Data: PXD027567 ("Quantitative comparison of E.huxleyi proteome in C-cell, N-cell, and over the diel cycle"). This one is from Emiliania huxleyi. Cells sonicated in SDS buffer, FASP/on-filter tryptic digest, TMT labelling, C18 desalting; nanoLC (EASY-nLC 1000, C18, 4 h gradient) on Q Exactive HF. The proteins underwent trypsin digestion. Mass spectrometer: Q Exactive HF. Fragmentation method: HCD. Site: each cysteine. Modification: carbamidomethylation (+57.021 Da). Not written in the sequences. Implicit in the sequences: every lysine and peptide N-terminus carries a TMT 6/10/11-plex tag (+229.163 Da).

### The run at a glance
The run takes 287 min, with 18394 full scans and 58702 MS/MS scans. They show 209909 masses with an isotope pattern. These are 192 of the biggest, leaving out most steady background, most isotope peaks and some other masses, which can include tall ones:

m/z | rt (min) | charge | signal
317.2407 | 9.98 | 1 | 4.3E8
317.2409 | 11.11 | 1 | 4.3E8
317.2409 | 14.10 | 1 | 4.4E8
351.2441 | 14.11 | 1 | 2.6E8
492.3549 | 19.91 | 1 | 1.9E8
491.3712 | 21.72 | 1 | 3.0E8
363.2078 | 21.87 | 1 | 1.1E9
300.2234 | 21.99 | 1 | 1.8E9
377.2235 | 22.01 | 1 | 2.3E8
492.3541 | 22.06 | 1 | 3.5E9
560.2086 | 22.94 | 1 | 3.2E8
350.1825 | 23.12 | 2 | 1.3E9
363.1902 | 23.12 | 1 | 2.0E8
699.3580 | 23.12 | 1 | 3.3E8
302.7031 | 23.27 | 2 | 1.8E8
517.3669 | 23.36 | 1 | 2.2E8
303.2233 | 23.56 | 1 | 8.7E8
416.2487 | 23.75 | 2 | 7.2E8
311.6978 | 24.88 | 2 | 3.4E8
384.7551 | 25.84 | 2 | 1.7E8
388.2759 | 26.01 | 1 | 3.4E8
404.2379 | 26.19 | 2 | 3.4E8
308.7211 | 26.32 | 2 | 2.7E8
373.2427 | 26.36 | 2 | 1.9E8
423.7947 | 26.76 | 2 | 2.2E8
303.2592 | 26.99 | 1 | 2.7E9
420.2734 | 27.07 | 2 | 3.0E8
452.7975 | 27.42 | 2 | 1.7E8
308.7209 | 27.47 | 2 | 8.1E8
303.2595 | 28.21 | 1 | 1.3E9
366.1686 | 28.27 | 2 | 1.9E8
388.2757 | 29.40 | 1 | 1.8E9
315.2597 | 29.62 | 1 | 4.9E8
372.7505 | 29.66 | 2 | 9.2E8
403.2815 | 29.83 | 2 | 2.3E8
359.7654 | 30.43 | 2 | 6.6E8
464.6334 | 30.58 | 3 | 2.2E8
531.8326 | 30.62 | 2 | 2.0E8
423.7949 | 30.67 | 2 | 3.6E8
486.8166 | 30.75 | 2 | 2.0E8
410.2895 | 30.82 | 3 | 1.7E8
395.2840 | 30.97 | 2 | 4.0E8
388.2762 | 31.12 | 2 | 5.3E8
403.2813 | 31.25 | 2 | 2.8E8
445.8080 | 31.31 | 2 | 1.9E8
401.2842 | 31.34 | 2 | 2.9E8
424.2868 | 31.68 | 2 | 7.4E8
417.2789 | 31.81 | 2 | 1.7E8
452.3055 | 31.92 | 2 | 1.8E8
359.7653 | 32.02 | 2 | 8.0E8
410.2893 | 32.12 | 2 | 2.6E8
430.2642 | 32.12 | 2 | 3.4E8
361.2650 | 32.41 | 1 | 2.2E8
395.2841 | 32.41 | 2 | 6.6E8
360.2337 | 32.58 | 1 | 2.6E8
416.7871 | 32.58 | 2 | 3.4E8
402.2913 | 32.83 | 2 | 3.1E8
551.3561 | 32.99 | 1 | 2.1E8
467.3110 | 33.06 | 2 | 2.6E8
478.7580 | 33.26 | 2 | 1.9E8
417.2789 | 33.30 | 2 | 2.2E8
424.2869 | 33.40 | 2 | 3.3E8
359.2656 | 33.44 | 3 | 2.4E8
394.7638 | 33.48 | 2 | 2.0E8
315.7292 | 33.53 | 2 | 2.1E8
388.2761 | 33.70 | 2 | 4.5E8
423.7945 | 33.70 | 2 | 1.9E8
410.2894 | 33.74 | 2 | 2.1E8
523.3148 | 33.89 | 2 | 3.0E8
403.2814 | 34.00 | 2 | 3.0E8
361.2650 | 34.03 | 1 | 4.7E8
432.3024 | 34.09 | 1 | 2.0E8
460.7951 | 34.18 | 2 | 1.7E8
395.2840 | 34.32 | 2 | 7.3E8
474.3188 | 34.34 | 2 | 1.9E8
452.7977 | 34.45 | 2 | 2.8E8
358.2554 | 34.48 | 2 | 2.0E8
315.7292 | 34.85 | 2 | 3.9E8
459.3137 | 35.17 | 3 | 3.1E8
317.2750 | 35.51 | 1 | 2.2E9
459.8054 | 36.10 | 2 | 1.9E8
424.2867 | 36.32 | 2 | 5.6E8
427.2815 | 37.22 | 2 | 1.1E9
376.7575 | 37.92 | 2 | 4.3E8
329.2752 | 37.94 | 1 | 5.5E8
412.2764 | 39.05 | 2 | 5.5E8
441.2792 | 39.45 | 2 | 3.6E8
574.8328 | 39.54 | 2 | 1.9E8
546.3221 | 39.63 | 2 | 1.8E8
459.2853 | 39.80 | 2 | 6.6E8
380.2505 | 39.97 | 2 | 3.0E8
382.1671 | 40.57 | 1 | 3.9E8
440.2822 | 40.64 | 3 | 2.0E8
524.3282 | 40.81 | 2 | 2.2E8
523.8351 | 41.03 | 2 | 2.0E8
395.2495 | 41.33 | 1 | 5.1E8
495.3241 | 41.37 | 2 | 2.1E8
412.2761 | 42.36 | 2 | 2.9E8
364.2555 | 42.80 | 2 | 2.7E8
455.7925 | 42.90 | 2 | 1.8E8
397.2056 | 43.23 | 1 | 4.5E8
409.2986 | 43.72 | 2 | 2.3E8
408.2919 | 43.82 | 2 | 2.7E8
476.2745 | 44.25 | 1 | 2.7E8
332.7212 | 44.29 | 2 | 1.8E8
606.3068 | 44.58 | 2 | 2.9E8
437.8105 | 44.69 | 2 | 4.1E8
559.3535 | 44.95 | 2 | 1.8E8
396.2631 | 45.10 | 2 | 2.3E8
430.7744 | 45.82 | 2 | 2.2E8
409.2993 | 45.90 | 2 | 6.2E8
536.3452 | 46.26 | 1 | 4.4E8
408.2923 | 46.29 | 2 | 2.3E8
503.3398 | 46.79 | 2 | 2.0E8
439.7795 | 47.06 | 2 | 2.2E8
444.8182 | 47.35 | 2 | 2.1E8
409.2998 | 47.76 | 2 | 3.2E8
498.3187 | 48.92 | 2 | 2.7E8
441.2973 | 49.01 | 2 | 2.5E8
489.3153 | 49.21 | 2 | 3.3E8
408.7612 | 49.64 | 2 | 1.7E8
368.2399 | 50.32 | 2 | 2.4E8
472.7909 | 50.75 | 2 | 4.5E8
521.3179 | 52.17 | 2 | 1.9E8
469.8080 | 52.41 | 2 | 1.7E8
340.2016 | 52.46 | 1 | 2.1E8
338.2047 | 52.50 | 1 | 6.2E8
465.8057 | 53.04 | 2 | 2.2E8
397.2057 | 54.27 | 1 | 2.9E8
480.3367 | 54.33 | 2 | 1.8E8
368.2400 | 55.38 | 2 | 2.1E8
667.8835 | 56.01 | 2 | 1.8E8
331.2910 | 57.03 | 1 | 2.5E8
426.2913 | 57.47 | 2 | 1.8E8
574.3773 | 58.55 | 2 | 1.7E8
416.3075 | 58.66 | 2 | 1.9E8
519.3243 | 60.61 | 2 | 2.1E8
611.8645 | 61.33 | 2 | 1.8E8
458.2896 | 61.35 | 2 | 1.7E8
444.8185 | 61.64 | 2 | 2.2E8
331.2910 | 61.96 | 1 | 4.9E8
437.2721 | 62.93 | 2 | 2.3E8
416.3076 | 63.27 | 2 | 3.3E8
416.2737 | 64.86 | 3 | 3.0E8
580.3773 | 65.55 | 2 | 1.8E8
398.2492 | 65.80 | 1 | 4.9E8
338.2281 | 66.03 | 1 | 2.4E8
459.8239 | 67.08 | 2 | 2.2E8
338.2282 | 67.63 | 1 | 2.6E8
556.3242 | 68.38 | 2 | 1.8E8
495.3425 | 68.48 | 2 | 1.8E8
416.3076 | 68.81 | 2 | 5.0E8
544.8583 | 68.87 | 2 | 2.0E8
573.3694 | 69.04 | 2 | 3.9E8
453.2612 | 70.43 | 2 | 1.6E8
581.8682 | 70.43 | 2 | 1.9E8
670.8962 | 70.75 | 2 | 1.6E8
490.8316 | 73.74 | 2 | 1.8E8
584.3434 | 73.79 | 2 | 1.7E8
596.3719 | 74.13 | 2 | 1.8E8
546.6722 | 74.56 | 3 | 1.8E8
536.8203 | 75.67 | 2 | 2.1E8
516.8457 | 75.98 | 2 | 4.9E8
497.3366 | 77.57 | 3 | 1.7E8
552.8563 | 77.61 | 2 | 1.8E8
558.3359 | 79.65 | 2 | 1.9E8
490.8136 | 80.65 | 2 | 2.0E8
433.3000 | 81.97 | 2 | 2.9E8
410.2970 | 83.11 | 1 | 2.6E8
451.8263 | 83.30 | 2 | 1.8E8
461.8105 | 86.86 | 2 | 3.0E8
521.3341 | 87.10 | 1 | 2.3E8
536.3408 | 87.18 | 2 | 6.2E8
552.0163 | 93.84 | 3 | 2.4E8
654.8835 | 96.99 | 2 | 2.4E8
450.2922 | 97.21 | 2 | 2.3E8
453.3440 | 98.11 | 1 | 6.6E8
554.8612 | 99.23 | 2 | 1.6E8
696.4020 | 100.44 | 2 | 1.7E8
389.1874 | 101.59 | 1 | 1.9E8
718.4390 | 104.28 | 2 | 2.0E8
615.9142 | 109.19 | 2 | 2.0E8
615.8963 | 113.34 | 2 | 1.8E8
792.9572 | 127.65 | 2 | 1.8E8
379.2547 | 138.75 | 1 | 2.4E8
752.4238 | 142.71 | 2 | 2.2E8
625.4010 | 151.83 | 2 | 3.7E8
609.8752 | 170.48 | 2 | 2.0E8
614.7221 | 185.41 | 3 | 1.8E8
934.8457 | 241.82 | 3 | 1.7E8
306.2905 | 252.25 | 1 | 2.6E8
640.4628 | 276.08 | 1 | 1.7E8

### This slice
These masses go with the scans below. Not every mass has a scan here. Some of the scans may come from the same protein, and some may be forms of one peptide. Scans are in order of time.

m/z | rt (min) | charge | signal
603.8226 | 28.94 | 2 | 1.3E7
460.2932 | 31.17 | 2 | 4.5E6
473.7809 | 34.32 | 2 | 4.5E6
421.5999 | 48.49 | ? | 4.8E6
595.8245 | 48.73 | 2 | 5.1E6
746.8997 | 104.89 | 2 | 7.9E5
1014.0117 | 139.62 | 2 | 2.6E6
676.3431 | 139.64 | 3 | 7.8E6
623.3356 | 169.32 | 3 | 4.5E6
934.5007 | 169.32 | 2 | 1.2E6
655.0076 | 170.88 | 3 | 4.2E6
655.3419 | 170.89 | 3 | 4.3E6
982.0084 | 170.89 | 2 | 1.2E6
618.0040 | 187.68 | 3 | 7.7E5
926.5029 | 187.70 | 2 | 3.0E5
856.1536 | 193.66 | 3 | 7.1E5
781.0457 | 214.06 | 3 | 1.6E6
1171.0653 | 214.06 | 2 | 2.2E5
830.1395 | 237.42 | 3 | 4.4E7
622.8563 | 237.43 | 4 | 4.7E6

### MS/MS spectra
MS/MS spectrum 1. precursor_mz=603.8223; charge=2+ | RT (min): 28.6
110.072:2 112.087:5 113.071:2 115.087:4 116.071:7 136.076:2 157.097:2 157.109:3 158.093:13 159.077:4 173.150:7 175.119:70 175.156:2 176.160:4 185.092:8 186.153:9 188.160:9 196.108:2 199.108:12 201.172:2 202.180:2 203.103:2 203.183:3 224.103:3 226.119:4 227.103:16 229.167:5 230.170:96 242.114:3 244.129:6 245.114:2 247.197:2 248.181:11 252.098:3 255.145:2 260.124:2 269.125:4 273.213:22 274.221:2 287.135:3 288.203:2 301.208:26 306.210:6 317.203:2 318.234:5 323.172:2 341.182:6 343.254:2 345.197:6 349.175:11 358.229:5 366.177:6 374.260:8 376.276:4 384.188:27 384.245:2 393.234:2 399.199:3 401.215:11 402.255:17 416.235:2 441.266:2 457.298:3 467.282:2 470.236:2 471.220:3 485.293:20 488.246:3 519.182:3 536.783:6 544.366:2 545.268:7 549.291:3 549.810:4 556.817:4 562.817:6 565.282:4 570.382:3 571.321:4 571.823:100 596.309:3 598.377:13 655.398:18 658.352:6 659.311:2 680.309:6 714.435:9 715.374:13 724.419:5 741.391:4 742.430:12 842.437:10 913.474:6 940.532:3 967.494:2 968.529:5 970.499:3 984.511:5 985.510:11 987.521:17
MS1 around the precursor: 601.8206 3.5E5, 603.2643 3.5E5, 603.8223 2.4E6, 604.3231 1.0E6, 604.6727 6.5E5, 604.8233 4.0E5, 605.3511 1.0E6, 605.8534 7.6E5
Peptide matches:
  ATM(ox)LGSPER	very high, 99%
Fragment annotation:
- imm R-NH3, 112.087
- y1-H2O, 157.109
- y1-NH3, 158.093
- y1, 175.119
- internal GSP-H2O, 224.103
- tag ion, 230.170
- internal GSP, 242.114
- a1, 273.213
- y2-NH3, 287.135
- b1, 301.208
- a2, 374.260
- y3-NH3, 384.188
- b2-H2O, 384.245
- y3, 401.215
- b2, 402.255
- y4-H2O, 470.236
- y4-NH3, 471.220
- b3-CH4SO, 485.293
- y4, 488.246
- y5, 545.268
- b3, 549.291
- precursor-CH4SO^2+, 571.823
- b4-CH4SO, 598.377
- b5-CH4SO, 655.398
- y6, 658.352
- y7-CH4SO, 741.391
- b6-CH4SO, 742.430
- y8-CH4SO, 842.437
- b8-CH4SO, 968.529

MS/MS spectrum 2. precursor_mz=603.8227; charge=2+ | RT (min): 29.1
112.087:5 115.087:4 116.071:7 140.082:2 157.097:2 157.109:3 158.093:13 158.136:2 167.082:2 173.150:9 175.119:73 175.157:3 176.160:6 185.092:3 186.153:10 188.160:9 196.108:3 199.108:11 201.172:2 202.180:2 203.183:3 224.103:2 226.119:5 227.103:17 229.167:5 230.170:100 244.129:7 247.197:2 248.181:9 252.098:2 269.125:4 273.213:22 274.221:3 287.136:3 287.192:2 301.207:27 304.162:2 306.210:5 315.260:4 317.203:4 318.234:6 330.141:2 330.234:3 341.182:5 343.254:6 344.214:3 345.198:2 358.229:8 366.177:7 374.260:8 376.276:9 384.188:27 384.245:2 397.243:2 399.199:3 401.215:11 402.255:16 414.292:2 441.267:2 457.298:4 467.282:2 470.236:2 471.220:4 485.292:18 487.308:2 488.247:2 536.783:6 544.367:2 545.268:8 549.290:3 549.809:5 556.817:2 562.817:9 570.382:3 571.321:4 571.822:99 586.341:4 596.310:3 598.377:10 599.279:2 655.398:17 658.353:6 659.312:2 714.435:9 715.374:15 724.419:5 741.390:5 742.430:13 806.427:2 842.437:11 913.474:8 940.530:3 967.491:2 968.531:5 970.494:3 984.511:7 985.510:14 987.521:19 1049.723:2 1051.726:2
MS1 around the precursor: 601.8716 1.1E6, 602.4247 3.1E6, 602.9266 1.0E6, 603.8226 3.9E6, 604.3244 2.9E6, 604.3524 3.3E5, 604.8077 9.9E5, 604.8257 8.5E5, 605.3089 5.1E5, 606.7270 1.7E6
Same precursor as scan 1. Shared peaks include that scan's b1, b2, b3, y1, y3, y4, y5 and y6.
Peptide matches:
  ATM(ox)LGSPER	very high, 99%
Fragment annotation:
- imm R-NH3, 112.087
- y1-H2O, 157.109
- y1-NH3, 158.093
- y1, 175.119
- tag ion, 230.170
- a1, 273.213
- y2-NH3, 287.136
- b1, 301.207
- y2, 304.162
- a2, 374.260
- y3-NH3, 384.188
- b2-H2O, 384.245
- y3, 401.215
- b2, 402.255
- y4-H2O, 470.236
- y4-NH3, 471.220
- b3-CH4SO, 485.292
- y4, 488.247
- y5, 545.268
- b3, 549.290
- precursor-CH4SO^2+, 571.822
- b4-CH4SO, 598.377
- b5-CH4SO, 655.398
- y6, 658.353
- y7-CH4SO, 741.390
- b6-CH4SO, 742.430
- b6, 806.427
- y8-CH4SO, 842.437
- b8-CH4SO, 968.531

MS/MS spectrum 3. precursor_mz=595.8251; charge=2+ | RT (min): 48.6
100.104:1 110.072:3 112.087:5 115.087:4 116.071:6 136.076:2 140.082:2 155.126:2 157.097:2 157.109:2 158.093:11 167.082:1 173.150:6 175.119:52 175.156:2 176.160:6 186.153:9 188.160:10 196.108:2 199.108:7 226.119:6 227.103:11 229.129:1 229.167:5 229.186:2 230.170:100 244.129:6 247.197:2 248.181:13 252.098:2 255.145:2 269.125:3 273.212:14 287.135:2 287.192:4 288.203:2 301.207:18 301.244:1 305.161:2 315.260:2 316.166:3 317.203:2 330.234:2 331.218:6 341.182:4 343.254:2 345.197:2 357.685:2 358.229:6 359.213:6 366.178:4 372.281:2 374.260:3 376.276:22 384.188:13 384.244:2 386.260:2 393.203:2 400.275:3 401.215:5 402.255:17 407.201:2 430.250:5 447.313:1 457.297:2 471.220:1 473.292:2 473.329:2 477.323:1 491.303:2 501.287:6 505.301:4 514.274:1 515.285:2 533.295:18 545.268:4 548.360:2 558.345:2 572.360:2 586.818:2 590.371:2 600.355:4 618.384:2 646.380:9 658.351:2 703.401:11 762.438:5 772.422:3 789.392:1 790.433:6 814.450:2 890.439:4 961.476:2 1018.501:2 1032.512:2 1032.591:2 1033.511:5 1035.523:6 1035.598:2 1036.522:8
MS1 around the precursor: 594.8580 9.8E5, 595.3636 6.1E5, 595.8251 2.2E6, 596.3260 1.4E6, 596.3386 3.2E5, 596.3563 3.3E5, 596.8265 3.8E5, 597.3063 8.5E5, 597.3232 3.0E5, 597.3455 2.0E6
Compared with scan 1, the neutral mass is about 15.99 Da lighter. Recurring here: scan 1's b1, b2, y1, y3, y5 and y6. Moved by the same mass: that scan's b3 to 533.295.
Peptide matches:
  ATMLGSPER	very high, 99%
Fragment annotation:
- imm R-NH3, 112.087
- y1-H2O, 157.109
- y1-NH3, 158.093
- y1, 175.119
- tag ion, 230.170
- a1, 273.212
- y2-NH3, 287.135
- b1, 301.207
- a2, 374.260
- y3-NH3, 384.188
- b2-H2O, 384.244
- y3, 401.215
- b2, 402.255
- y4-NH3, 471.220
- a3, 505.301
- b3-H2O, 515.285
- b3, 533.295
- y5, 545.268
- precursor-H2O^2+, 586.818
- a4, 618.384
- b4, 646.380
- y6, 658.351
- b5, 703.401
- a6, 762.438
- b6-H2O, 772.422
- y7, 789.392
- b6, 790.433
- y8, 890.439

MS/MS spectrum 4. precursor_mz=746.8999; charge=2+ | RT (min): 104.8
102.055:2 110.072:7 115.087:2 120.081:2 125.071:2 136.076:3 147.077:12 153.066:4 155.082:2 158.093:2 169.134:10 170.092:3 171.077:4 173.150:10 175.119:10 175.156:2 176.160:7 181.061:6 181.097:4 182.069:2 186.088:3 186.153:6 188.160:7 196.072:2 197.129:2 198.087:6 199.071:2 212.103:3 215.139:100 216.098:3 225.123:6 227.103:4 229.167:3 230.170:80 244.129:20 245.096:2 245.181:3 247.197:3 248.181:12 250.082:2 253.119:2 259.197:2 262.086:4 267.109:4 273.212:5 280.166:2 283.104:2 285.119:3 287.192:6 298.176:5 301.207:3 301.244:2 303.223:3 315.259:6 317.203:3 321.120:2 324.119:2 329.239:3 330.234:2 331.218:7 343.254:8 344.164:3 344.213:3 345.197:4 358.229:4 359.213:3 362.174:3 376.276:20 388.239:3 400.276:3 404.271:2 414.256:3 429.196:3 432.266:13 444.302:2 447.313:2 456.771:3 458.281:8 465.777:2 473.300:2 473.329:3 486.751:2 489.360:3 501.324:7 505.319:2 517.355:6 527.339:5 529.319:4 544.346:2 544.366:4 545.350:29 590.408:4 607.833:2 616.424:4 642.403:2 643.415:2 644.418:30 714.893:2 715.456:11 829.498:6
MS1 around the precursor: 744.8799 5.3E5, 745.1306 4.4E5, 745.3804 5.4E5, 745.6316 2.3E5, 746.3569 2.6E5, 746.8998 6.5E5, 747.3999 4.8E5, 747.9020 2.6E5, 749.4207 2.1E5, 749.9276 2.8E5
Peptide matches:
  TTLVANTSNM(ox)PV	very high, 99%
Fragment annotation:
- y2-H2O, 197.129
- y2, 215.139
- tag ion, 230.170
- y3-CH4SO, 298.176
- a1, 303.223
- b1, 331.218
- y3-H2O, 344.164
- y3, 362.174
- a2, 404.271
- b2-H2O, 414.256
- b2, 432.266
- a3, 517.355
- b3-H2O, 527.339
- b3, 545.350
- a4, 616.424
- b4, 644.418
- precursor-CH4SO^2+, 714.893
- b5, 715.456
- b6, 829.498

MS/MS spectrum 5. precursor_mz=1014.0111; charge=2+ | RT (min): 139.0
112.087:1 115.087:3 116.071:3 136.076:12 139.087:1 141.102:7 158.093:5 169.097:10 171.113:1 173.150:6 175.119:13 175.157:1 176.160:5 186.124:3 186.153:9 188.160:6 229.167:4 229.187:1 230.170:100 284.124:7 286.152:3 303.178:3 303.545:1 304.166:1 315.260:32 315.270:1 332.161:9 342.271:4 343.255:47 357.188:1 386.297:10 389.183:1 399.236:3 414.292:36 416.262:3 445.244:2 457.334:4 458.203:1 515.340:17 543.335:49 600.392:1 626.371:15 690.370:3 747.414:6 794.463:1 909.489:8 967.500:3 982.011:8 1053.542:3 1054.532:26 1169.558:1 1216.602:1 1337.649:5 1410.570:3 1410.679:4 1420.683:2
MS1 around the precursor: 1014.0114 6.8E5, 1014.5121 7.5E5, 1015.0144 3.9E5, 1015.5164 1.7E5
Peptide matches:
  LAEM(ox)PADSGYPAYLGAR	very high, 99%
Fragment annotation:
- imm R-NH3, 112.087
- imm Y, 136.076
- internal PA-CO, 141.102
- y1-NH3, 158.093
- internal PA, 169.097
- internal LG, 171.113
- y1, 175.119
- tag ion, 230.170
- internal PAD, 284.124
- y3-NH3, 286.152
- y3, 303.178
- a1, 315.260
- internal YPA, 332.161
- b1, 343.255
- a2, 386.297
- internal GYPA, 389.183
- y4-NH3, 399.236
- b2, 414.292
- y4, 416.262
- internal PAYL, 445.244
- a3, 515.340
- b3, 543.335
- b4-CH4SO, 626.371
- b4, 690.370
- y7, 747.414
- b6-CH4SO, 794.463
- b7-CH4SO, 909.489
- y9, 967.500
- precursor-CH4SO^2+, 982.011
- b9-CH4SO, 1053.542
- y10, 1054.532
- y11, 1169.558
- b10-CH4SO, 1216.602
- y13, 1337.649
- y14-CH4SO, 1420.683

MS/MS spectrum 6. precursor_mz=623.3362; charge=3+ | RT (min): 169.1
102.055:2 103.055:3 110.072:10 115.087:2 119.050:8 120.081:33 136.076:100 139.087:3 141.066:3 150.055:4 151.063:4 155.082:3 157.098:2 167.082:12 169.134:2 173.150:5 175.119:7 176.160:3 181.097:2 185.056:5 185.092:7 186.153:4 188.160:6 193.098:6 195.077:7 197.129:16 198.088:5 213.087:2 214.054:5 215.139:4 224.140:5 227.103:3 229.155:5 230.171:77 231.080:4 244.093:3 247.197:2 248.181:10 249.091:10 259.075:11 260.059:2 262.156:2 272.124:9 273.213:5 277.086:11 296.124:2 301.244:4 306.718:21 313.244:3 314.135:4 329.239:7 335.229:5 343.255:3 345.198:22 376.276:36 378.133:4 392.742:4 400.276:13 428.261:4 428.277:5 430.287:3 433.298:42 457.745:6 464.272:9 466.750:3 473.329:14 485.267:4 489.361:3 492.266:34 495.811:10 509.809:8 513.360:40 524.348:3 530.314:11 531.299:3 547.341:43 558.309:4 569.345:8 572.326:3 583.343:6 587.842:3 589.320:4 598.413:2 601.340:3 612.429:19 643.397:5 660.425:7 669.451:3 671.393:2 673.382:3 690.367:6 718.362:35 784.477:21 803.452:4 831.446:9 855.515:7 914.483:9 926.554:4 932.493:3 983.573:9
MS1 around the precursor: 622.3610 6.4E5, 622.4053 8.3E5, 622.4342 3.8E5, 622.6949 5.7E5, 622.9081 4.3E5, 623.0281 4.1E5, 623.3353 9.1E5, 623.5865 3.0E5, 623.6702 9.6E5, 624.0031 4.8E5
Peptide matches:
  DFPELTM(ox)EINGK	very high, 99%
Fragment annotation:
- imm E, 102.055
- imm F, 120.081
- tag ion, 230.171
- b1, 345.198
- y1, 376.276
- internal TM(ox)E, 378.133
- y2, 433.298
- a2, 464.272
- b2, 492.266
- y3-NH3, 530.314
- y3, 547.341
- b3, 589.320
- y4-NH3, 643.397
- y4, 660.425
- a4, 690.367
- b4, 718.362
- a5, 803.452
- b5, 831.446
- b6-H2O, 914.483
- b6, 932.493

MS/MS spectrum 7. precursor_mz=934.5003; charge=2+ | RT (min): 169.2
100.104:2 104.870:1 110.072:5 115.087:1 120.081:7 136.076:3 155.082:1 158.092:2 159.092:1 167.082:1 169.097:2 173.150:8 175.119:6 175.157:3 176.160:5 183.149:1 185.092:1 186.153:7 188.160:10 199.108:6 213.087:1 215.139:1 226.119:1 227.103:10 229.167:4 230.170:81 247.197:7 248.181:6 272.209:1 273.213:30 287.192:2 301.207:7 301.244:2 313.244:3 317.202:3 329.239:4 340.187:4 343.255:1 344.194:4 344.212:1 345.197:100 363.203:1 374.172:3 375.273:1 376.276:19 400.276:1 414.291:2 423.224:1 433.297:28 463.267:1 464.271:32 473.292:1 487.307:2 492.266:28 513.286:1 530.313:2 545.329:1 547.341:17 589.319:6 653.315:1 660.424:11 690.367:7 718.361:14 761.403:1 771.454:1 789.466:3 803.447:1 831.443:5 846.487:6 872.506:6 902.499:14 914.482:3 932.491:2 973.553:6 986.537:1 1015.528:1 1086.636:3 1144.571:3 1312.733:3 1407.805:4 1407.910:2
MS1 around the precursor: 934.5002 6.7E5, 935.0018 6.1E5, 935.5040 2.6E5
Same neutral mass as scan 6, in a different charge state and at about the same time. The peaks in common include scan 6's b3, b4, b5, b6, y1, y2, y3 and y4.
Peptide matches:
  DFPELTM(ox)EINGK	very high, 99%
Fragment annotation:
- imm F, 120.081
- internal PE-CO, 199.108
- internal LT, 215.139
- internal PE, 227.103
- tag ion, 230.170
- a1, 317.202
- internal PEL, 340.187
- b1, 345.197
- internal FPE, 374.172
- y1, 376.276
- y2, 433.297
- a2, 464.271
- b2, 492.266
- y3-NH3, 530.313
- y3, 547.341
- b3, 589.319
- y4, 660.424
- a4, 690.367
- b4, 718.361
- y5-H2O, 771.454
- y5, 789.466
- a5, 803.447
- b5, 831.443
- y6-CH4SO, 872.506
- precursor-CH4SO^2+, 902.499
- b6-H2O, 914.482
- b6, 932.491
- y7-CH4SO, 973.553
- b7-CH4SO, 1015.528
- y8-CH4SO, 1086.636
- b8-CH4SO, 1144.571
- y10-CH4SO, 1312.733

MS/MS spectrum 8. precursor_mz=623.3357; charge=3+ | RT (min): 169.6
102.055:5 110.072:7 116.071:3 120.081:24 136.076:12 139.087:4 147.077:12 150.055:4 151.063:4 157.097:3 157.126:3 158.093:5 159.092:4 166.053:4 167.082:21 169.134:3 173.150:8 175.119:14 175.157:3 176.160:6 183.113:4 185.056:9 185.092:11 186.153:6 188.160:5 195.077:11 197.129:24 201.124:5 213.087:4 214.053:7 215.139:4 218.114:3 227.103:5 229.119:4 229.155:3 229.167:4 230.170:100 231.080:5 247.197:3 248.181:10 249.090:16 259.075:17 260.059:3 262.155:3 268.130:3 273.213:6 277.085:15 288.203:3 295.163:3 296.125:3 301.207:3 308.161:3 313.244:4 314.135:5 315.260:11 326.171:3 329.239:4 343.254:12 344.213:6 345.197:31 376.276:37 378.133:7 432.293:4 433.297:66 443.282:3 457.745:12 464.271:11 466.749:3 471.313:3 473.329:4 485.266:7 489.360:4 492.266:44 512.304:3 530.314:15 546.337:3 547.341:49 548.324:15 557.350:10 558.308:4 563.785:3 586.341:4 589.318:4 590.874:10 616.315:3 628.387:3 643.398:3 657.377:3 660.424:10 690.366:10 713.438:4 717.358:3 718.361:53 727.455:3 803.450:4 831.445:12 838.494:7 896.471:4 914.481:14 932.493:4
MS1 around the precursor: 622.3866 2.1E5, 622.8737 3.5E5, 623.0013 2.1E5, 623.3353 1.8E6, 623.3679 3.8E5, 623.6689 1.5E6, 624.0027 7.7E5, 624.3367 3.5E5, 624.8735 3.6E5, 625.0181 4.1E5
Same neutral mass as scan 7, at another charge and at about the same time. Shared peaks include that scan's b3, b4, b5, b6, y1, y2, y3 and y4.
Peptide matches:
  DFPELTM(ox)EINGK	very high, 99%
Fragment annotation:
- imm E, 102.055
- imm F, 120.081
- tag ion, 230.170
- b1, 345.197
- y1, 376.276
- internal TM(ox)E, 378.133
- y2, 433.297
- a2, 464.271
- b2, 492.266
- y3-NH3, 530.314
- y3, 547.341
- b3, 589.318
- y4-NH3, 643.398
- y4, 660.424
- a4, 690.366
- b4, 718.361
- a5, 803.450
- b5, 831.445
- b6-H2O, 914.481
- b6, 932.493

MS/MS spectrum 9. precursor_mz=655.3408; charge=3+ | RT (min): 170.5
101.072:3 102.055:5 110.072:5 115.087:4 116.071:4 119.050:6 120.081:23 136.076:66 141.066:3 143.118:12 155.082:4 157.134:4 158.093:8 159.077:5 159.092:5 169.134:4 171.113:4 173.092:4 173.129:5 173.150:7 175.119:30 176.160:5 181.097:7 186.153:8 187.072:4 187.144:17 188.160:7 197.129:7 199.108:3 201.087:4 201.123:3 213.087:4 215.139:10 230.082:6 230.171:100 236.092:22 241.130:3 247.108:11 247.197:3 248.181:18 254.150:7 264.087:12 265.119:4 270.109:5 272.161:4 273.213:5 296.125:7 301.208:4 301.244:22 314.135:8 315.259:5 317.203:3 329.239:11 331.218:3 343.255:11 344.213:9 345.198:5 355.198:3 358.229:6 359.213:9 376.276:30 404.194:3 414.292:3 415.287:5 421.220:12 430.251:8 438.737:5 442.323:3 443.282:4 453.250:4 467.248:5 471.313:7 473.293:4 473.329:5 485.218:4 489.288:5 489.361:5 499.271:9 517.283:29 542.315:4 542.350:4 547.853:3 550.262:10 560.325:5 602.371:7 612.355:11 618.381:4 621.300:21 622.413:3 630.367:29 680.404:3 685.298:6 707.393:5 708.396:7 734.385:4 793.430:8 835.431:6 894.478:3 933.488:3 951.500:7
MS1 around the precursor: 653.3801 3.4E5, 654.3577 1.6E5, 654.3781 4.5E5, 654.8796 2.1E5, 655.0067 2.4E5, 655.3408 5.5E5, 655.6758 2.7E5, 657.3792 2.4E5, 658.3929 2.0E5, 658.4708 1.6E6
Peptide matches:
  EASIYTGITLAEYM(ox)R picked at isotope +1	very high, 99%
Fragment annotation:
- imm E, 102.055
- imm Y, 136.076
- y1-NH3, 158.093
- y1, 175.119
- tag ion, 230.171
- internal ASI-H2O, 254.150
- internal ASI, 272.161
- a1, 331.218
- b1, 359.213
- y3-CH4SO, 421.220
- b2, 430.251
- y3, 485.218
- a3, 489.288
- b3-H2O, 499.271
- b3, 517.283
- y4-CH4SO, 550.262
- a4, 602.371
- b4-H2O, 612.355
- y5-CH4SO, 621.300
- b4, 630.367
- y5, 685.298
- y6-CH4SO, 734.385
- b5, 793.430
- y7-CH4SO, 835.431
- b6, 894.478
- b7-H2O, 933.488
- b7, 951.500

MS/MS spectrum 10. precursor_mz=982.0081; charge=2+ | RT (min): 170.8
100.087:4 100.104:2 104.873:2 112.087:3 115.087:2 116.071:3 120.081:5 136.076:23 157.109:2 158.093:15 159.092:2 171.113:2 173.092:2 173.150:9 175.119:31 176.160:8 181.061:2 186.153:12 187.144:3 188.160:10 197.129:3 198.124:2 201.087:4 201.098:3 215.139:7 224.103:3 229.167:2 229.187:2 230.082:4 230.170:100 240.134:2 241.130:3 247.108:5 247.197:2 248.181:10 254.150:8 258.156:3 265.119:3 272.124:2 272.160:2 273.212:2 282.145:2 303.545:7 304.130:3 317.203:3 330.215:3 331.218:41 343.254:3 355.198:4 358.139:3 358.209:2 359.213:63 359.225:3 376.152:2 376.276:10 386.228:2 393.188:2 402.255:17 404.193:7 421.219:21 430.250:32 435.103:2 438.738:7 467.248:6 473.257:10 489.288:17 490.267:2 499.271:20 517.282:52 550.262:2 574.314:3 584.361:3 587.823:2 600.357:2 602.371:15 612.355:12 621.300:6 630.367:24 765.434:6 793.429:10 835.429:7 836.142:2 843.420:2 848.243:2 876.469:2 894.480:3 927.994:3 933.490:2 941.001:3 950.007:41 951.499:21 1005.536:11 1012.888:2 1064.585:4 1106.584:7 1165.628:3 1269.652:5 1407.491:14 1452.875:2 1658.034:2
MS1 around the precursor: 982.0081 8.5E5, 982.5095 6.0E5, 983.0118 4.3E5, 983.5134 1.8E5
Peptide matches:
  EASIYTGITLAEYM(ox)R	very high, 99%
Fragment annotation:
- imm R-NH3, 112.087
- imm Y, 136.076
- y1-H2O, 157.109
- y1-NH3, 158.093
- internal GI, 171.113
- internal AE-CO, 173.092
- y1, 175.119
- internal IT-CO, 187.144
- internal IT-H2O, 197.129
- internal AE, 201.087
- internal IT, 215.139
- tag ion, 230.170
- internal YT-H2O, 247.108
- internal ASI-H2O, 254.150
- y2-CH4SO, 258.156
- internal YT, 265.119
- internal ASI, 272.160
- a1, 331.218
- b1, 359.213
- a2, 402.255
- y3-CH4SO, 421.219
- b2, 430.250
- a3, 489.288
- b3-H2O, 499.271
- b3, 517.282
- y4-CH4SO, 550.262
- a4, 602.371
- b4-H2O, 612.355
- y5-CH4SO, 621.300
- b4, 630.367
- a5, 765.434
- b5, 793.429
- y7-CH4SO, 835.429
- b6-H2O, 876.469
- b6, 894.480
- b7-H2O, 933.490
- precursor-CH4SO^2+, 950.007
- b7, 951.499
- y9-CH4SO, 1005.536
- b8, 1064.585
- y10-CH4SO, 1106.584
- b9, 1165.628
- y11-CH4SO, 1269.652

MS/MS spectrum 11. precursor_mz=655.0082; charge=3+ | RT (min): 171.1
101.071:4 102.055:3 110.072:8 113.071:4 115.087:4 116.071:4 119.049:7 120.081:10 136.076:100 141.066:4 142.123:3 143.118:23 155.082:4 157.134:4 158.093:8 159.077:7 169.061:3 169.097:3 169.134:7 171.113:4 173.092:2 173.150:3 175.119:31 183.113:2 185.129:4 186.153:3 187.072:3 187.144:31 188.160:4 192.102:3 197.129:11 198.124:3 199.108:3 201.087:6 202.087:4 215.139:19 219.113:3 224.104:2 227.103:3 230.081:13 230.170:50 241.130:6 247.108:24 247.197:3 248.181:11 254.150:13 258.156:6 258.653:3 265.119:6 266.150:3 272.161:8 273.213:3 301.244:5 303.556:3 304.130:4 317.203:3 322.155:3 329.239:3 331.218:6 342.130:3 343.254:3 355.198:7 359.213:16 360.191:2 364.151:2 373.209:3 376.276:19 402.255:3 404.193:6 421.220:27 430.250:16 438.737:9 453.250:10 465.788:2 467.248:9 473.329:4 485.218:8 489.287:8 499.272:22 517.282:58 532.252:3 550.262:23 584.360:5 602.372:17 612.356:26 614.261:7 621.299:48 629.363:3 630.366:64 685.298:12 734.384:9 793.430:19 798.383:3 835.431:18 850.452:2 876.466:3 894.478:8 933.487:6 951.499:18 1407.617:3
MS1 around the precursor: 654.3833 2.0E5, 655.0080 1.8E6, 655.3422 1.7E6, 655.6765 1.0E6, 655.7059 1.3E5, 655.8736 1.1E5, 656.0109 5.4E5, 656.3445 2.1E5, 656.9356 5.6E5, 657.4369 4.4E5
The same neutral mass as scan 10, in a different charge state and at about the same time. The peaks in common include scan 10's b1, b2, b3, b4, b5, b6, b7 and y1.
Peptide matches:
  EASIYTGITLAEYM(ox)R	very high, 99%
Fragment annotation:
- imm E, 102.055
- imm Y, 136.076
- internal AS-H2O, 141.066
- internal GI-CO, 143.118
- internal LA-CO, 157.134
- y1-NH3, 158.093
- internal AS, 159.077
- internal GI, 171.113
- internal AE-CO, 173.092
- y1, 175.119
- internal LA, 185.129
- internal IT-CO, 187.144
- internal IT-H2O, 197.129
- internal AE, 201.087
- internal IT, 215.139
- tag ion, 230.170
- internal YT-H2O, 247.108
- internal ASI-H2O, 254.150
- y2-CH4SO, 258.156
- internal YT, 265.119
- internal ASI, 272.161
- y2, 322.155
- a1, 331.218
- b1, 359.213
- internal AEY, 364.151
- internal TGIT, 373.209
- a2, 402.255
- y3-CH4SO, 421.220
- b2, 430.250
- y3, 485.218
- a3, 489.287
- b3-H2O, 499.272
- b3, 517.282
- y4-CH4SO, 550.262
- a4, 602.372
- b4-H2O, 612.356
- y4, 614.261
- y5-CH4SO, 621.299
- b4, 630.366
- y5, 685.298
- y6-CH4SO, 734.384
- b5, 793.430
- y6, 798.383
- y7-CH4SO, 835.431
- b6-H2O, 876.466
- b6, 894.478
- b7-H2O, 933.487
- b7, 951.499

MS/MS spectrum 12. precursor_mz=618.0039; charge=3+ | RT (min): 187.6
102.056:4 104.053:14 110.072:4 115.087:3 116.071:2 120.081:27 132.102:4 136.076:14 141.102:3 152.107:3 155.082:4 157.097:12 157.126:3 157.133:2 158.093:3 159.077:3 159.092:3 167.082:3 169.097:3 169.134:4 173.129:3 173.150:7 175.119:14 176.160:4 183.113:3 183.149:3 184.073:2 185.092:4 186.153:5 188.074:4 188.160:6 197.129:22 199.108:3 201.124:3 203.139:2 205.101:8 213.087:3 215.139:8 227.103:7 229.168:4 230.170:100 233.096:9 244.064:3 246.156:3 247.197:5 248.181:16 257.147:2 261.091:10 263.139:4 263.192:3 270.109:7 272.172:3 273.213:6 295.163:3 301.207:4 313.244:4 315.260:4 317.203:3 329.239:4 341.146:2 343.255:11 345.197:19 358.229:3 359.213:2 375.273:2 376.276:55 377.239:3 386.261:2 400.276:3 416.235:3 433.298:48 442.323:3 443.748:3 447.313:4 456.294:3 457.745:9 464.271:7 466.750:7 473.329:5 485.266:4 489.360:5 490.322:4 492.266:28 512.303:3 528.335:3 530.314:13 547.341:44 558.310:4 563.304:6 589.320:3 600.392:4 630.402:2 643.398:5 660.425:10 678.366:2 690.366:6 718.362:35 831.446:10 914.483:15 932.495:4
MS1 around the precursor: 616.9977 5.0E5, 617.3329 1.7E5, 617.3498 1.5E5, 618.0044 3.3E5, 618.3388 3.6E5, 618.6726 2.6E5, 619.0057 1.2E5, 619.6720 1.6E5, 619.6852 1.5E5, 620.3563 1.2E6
Against scan 8, the neutral mass is about 16.00 Da lighter. Shared peaks include scan 8's b3, b4, b5, b6, y1, y2, y3 and y4.
Peptide matches:
  DFPELTMEINGK	very high, 99%
Fragment annotation:
- imm E, 102.056
- imm M, 104.053
- imm F, 120.081
- internal LT-H2O, 197.129
- internal PE-CO, 199.108
- internal TM-CO, 205.101
- internal LT, 215.139
- internal PE, 227.103
- tag ion, 230.170
- internal TM, 233.096
- internal ME, 261.091
- a1, 317.203
- b1, 345.197
- y1, 376.276
- y2, 433.298
- a2, 464.271
- b2, 492.266
- y3-NH3, 530.314
- y3, 547.341
- b3, 589.320
- y4-NH3, 643.398
- y4, 660.425
- a4, 690.366
- b4, 718.362
- b5, 831.446
- b6-H2O, 914.483
- b6, 932.495

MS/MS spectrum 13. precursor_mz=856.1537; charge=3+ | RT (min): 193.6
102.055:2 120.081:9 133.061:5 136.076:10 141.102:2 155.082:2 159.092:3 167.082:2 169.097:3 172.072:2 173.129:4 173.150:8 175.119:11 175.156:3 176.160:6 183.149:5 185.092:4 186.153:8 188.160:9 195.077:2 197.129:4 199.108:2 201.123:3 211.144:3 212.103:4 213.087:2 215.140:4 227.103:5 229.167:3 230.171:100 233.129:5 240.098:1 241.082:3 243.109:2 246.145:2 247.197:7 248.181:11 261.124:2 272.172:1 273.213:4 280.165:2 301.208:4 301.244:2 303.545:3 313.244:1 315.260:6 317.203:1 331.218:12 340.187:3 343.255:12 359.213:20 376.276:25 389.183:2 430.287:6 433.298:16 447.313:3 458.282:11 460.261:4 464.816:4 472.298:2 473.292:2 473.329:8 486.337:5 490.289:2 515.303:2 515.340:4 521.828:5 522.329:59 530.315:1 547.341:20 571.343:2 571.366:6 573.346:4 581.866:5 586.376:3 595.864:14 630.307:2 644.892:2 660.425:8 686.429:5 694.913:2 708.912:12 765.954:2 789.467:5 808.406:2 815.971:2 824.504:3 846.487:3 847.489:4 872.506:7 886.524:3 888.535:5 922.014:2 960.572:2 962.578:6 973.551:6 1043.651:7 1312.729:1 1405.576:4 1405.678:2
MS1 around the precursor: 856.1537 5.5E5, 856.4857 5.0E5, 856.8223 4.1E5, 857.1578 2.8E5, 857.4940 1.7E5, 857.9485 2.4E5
Against scan 6, this peptide measures about 698.45 Da heavier. The peaks in common include that scan's y1, y2, y3 and y4. Shifted by that mass: that scan's b1 to 1043.651 (b5 here).
Peptide matches:
  EVLKDFPELTM(ox)EINGK	very high, 99%
Fragment annotation:
- imm E, 102.055
- imm F, 120.081
- tag ion, 230.171
- a1, 331.218
- internal PEL, 340.187
- b1, 359.213
- y1, 376.276
- a2, 430.287
- y2, 433.298
- b2, 458.282
- b4^2+, 464.816
- b5^2+, 522.329
- y3-NH3, 530.315
- y3, 547.341
- b3, 571.366
- internal LKD, 586.376
- b6^2+, 595.864
- y4, 660.425
- b8^2+, 708.912
- y5, 789.467
- b10^2+, 815.971
- y6-CH4SO, 872.506
- y7-CH4SO, 973.551
- b5, 1043.651
- y10-CH4SO, 1312.729

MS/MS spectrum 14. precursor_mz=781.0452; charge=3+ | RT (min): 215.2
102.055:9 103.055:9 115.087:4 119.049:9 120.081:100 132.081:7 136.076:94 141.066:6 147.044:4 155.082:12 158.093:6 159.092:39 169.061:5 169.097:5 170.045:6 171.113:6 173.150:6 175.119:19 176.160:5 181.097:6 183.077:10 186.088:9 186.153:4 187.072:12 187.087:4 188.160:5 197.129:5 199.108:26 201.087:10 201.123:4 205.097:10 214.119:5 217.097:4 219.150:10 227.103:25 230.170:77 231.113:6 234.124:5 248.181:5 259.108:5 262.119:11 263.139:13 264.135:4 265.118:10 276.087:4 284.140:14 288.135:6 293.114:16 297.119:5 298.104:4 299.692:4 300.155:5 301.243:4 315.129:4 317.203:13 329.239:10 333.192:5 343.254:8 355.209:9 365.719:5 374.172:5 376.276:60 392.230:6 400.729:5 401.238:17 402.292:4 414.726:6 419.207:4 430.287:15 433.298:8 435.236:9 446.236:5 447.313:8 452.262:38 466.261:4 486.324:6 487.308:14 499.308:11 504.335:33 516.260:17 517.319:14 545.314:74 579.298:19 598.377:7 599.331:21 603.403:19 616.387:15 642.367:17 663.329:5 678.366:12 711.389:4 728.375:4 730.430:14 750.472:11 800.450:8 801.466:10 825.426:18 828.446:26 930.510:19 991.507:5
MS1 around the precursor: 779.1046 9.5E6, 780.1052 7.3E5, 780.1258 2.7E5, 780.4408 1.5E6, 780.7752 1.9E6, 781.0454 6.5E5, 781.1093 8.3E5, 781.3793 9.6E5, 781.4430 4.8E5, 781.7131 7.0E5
Peptide matches:
  SLDPWYEANFPEFPPM(ox)R	very high, 99%
Fragment annotation:
- imm E, 102.055
- imm F, 120.081
- imm Y, 136.076
- y1-NH3, 158.093
- imm W, 159.092
- y1, 175.119
- tag ion, 230.170
- internal EAN-H2O, 297.119
- internal EAN, 315.129
- b1, 317.203
- y3-CH4SO, 355.209
- internal FPE, 374.172
- a2, 402.292
- y3, 419.207
- b2, 430.287
- y4-CH4SO, 452.262
- y4, 516.260
- a3, 517.319
- b3, 545.314
- y5-CH4SO, 599.331
- b4, 642.367
- y5, 663.329
- y6-CH4SO, 728.375
- a5, 800.450
- y7-CH4SO, 825.426
- b5, 828.446
- b6, 991.507
Probably mixed in: VTSVNAELGEFGGVFVQK (3+, m/z 780.44): y1 376.276, y2 504.335, y3 603.403, b4 616.387, b5 730.430, y4 750.472, b6 801.466, b7 930.510

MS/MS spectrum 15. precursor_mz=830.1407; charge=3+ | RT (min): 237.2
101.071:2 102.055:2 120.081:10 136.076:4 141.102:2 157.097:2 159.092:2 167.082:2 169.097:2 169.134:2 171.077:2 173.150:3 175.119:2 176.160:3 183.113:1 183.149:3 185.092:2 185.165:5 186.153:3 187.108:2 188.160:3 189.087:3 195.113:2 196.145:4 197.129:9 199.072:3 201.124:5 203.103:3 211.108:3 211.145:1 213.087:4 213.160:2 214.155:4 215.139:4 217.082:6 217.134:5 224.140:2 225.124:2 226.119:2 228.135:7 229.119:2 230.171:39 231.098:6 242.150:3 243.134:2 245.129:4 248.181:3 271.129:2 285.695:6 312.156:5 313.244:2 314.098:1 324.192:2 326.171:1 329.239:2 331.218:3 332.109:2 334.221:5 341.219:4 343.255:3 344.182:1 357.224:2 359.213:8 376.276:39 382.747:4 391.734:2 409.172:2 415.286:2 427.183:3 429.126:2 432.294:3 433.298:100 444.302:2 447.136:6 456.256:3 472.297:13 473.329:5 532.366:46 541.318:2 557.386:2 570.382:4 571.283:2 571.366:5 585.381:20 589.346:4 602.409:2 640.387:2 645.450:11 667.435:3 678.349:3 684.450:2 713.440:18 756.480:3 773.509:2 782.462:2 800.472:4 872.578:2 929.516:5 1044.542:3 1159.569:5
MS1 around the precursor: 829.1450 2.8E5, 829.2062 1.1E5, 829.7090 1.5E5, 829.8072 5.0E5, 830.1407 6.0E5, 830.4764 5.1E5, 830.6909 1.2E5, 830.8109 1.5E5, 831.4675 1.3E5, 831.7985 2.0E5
Peptide matches:
  ELLQSEDDLTEIVQLVGK picked at isotope +1	very high, 99%
Fragment annotation:
- imm Q, 101.071
- imm E, 102.055
- internal VG, 157.097
- internal IV-CO, 185.165
- internal SE-CO, 189.087
- internal LT-H2O, 197.129
- internal SE-H2O, 199.072
- internal DL-CO, 201.124
- internal TE-CO, 203.103
- internal TE-H2O, 213.087
- internal IV, 213.160
- internal LQ-CO, 214.155
- internal LT, 215.139
- internal SE, 217.082
- internal EI-H2O, 225.124
- internal VQ, 228.135
- internal DL, 229.119
- tag ion, 230.171
- internal TE, 231.098
- internal LQ, 242.150
- internal EI, 243.134
- internal SED-H2O, 314.098
- internal LTE-H2O, 326.171
- a1, 331.218
- internal SED, 332.109
- internal IVQ, 341.219
- internal LTE, 344.182
- b1, 359.213
- y1, 376.276
- y2-H2O, 415.286
- y2, 433.298
- a2, 444.302
- internal SEDD, 447.136
- b2, 472.297
- y3, 532.366
- a3, 557.386
- b3, 585.381
- y4, 645.450
- b4, 713.440
- y5-NH3, 756.480
- y5, 773.509
- b5-H2O, 782.462
- b5, 800.472
- y6, 872.578
- b6, 929.516
- b7, 1044.542
- b8, 1159.569

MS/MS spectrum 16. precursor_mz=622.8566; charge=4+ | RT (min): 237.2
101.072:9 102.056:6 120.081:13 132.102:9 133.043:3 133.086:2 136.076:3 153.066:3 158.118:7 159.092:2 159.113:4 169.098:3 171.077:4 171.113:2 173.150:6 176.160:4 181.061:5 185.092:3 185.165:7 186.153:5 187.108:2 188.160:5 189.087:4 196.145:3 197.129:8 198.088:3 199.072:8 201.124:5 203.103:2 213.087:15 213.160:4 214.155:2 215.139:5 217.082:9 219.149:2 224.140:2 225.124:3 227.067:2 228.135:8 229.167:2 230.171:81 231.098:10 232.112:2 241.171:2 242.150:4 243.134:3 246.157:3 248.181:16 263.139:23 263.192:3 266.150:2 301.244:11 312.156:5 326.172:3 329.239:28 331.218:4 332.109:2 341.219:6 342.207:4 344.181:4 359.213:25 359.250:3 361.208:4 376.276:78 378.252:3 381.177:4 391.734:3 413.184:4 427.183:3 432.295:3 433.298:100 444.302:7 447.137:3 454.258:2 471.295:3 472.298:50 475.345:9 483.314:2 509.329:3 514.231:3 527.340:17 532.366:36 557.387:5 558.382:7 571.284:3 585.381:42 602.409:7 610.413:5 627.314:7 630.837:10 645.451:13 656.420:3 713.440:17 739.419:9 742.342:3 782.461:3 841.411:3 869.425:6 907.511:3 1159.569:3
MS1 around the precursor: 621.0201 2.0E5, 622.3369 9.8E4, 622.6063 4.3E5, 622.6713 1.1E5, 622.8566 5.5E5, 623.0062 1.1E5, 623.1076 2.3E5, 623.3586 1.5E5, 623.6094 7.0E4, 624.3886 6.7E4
Peptide matches:
  ELLQSEDDLTEIVQLVGK picked at isotope +1	very high, 99%
Fragment annotation:
- imm Q, 101.072
- imm E, 102.056
- internal IV-CO, 185.165
- internal SE-CO, 189.087
- internal LT-H2O, 197.129
- internal SE-H2O, 199.072
- internal TE-CO, 203.103
- internal TE-H2O, 213.087
- internal IV, 213.160
- internal LQ-CO, 214.155
- internal LT, 215.139
- internal SE, 217.082
- internal EI-H2O, 225.124
- internal VQ, 228.135
- tag ion, 230.171
- internal TE, 231.098
- internal LQ, 242.150
- internal EI, 243.134
- internal LTE-H2O, 326.172
- a1, 331.218
- internal SED, 332.109
- internal IVQ, 341.219
- internal LTE, 344.181
- b1, 359.213
- y1-NH3, 359.250
- y1, 376.276
- y2, 433.298
- a2, 444.302
- internal SEDD, 447.137
- b2, 472.298
- y3, 532.366
- a3, 557.387
- b3, 585.381
- y4, 645.451
- b4, 713.440
- b5-H2O, 782.461
- b8, 1159.569

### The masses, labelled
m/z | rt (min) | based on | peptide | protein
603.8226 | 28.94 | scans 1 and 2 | ATM(ox)LGSPER | ATPVA
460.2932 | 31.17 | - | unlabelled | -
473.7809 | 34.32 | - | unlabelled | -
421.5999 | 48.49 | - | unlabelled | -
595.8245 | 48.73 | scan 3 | ATMLGSPER | ATPVA
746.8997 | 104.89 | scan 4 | TTLVANTSNM(ox)PV | ATPVA
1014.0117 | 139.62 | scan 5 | LAEM(ox)PADSGYPAYLGAR | ATPVA
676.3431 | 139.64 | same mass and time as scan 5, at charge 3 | LAEM(ox)PADSGYPAYLGAR | ATPVA
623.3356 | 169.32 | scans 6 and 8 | DFPELTM(ox)EINGK | ATPVA
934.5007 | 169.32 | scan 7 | DFPELTM(ox)EINGK | ATPVA
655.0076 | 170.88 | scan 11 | EASIYTGITLAEYM(ox)R | ATPVA
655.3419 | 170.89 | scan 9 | EASIYTGITLAEYM(ox)R picked at isotope +1 | ATPVA
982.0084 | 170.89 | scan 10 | EASIYTGITLAEYM(ox)R | ATPVA
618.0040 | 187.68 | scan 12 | DFPELTMEINGK | ATPVA
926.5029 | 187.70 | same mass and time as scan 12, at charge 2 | DFPELTMEINGK | ATPVA
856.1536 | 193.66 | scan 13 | EVLKDFPELTM(ox)EINGK | ATPVA
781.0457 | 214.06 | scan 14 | SLDPWYEANFPEFPPM(ox)R | ATPVA
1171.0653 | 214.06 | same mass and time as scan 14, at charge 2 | SLDPWYEANFPEFPPM(ox)R | ATPVA
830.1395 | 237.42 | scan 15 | ELLQSEDDLTEIVQLVGK picked at isotope +1 | ATPVA
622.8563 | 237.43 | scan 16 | ELLQSEDDLTEIVQLVGK picked at isotope +1 | ATPVA

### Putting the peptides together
- Scans 1, 2, 3, 4, 5, 6, 7, 8, 9, 10, 11, 12, 13, 14, 15 and 16: 8 peptides of H(+)-transporting two-sector ATPase (ATPVA, R1FNW2). These scans cover residues 275-290, 298-309, 313-327, 354-370, 381-389, 449-465 and 470-487 of its 604 residues.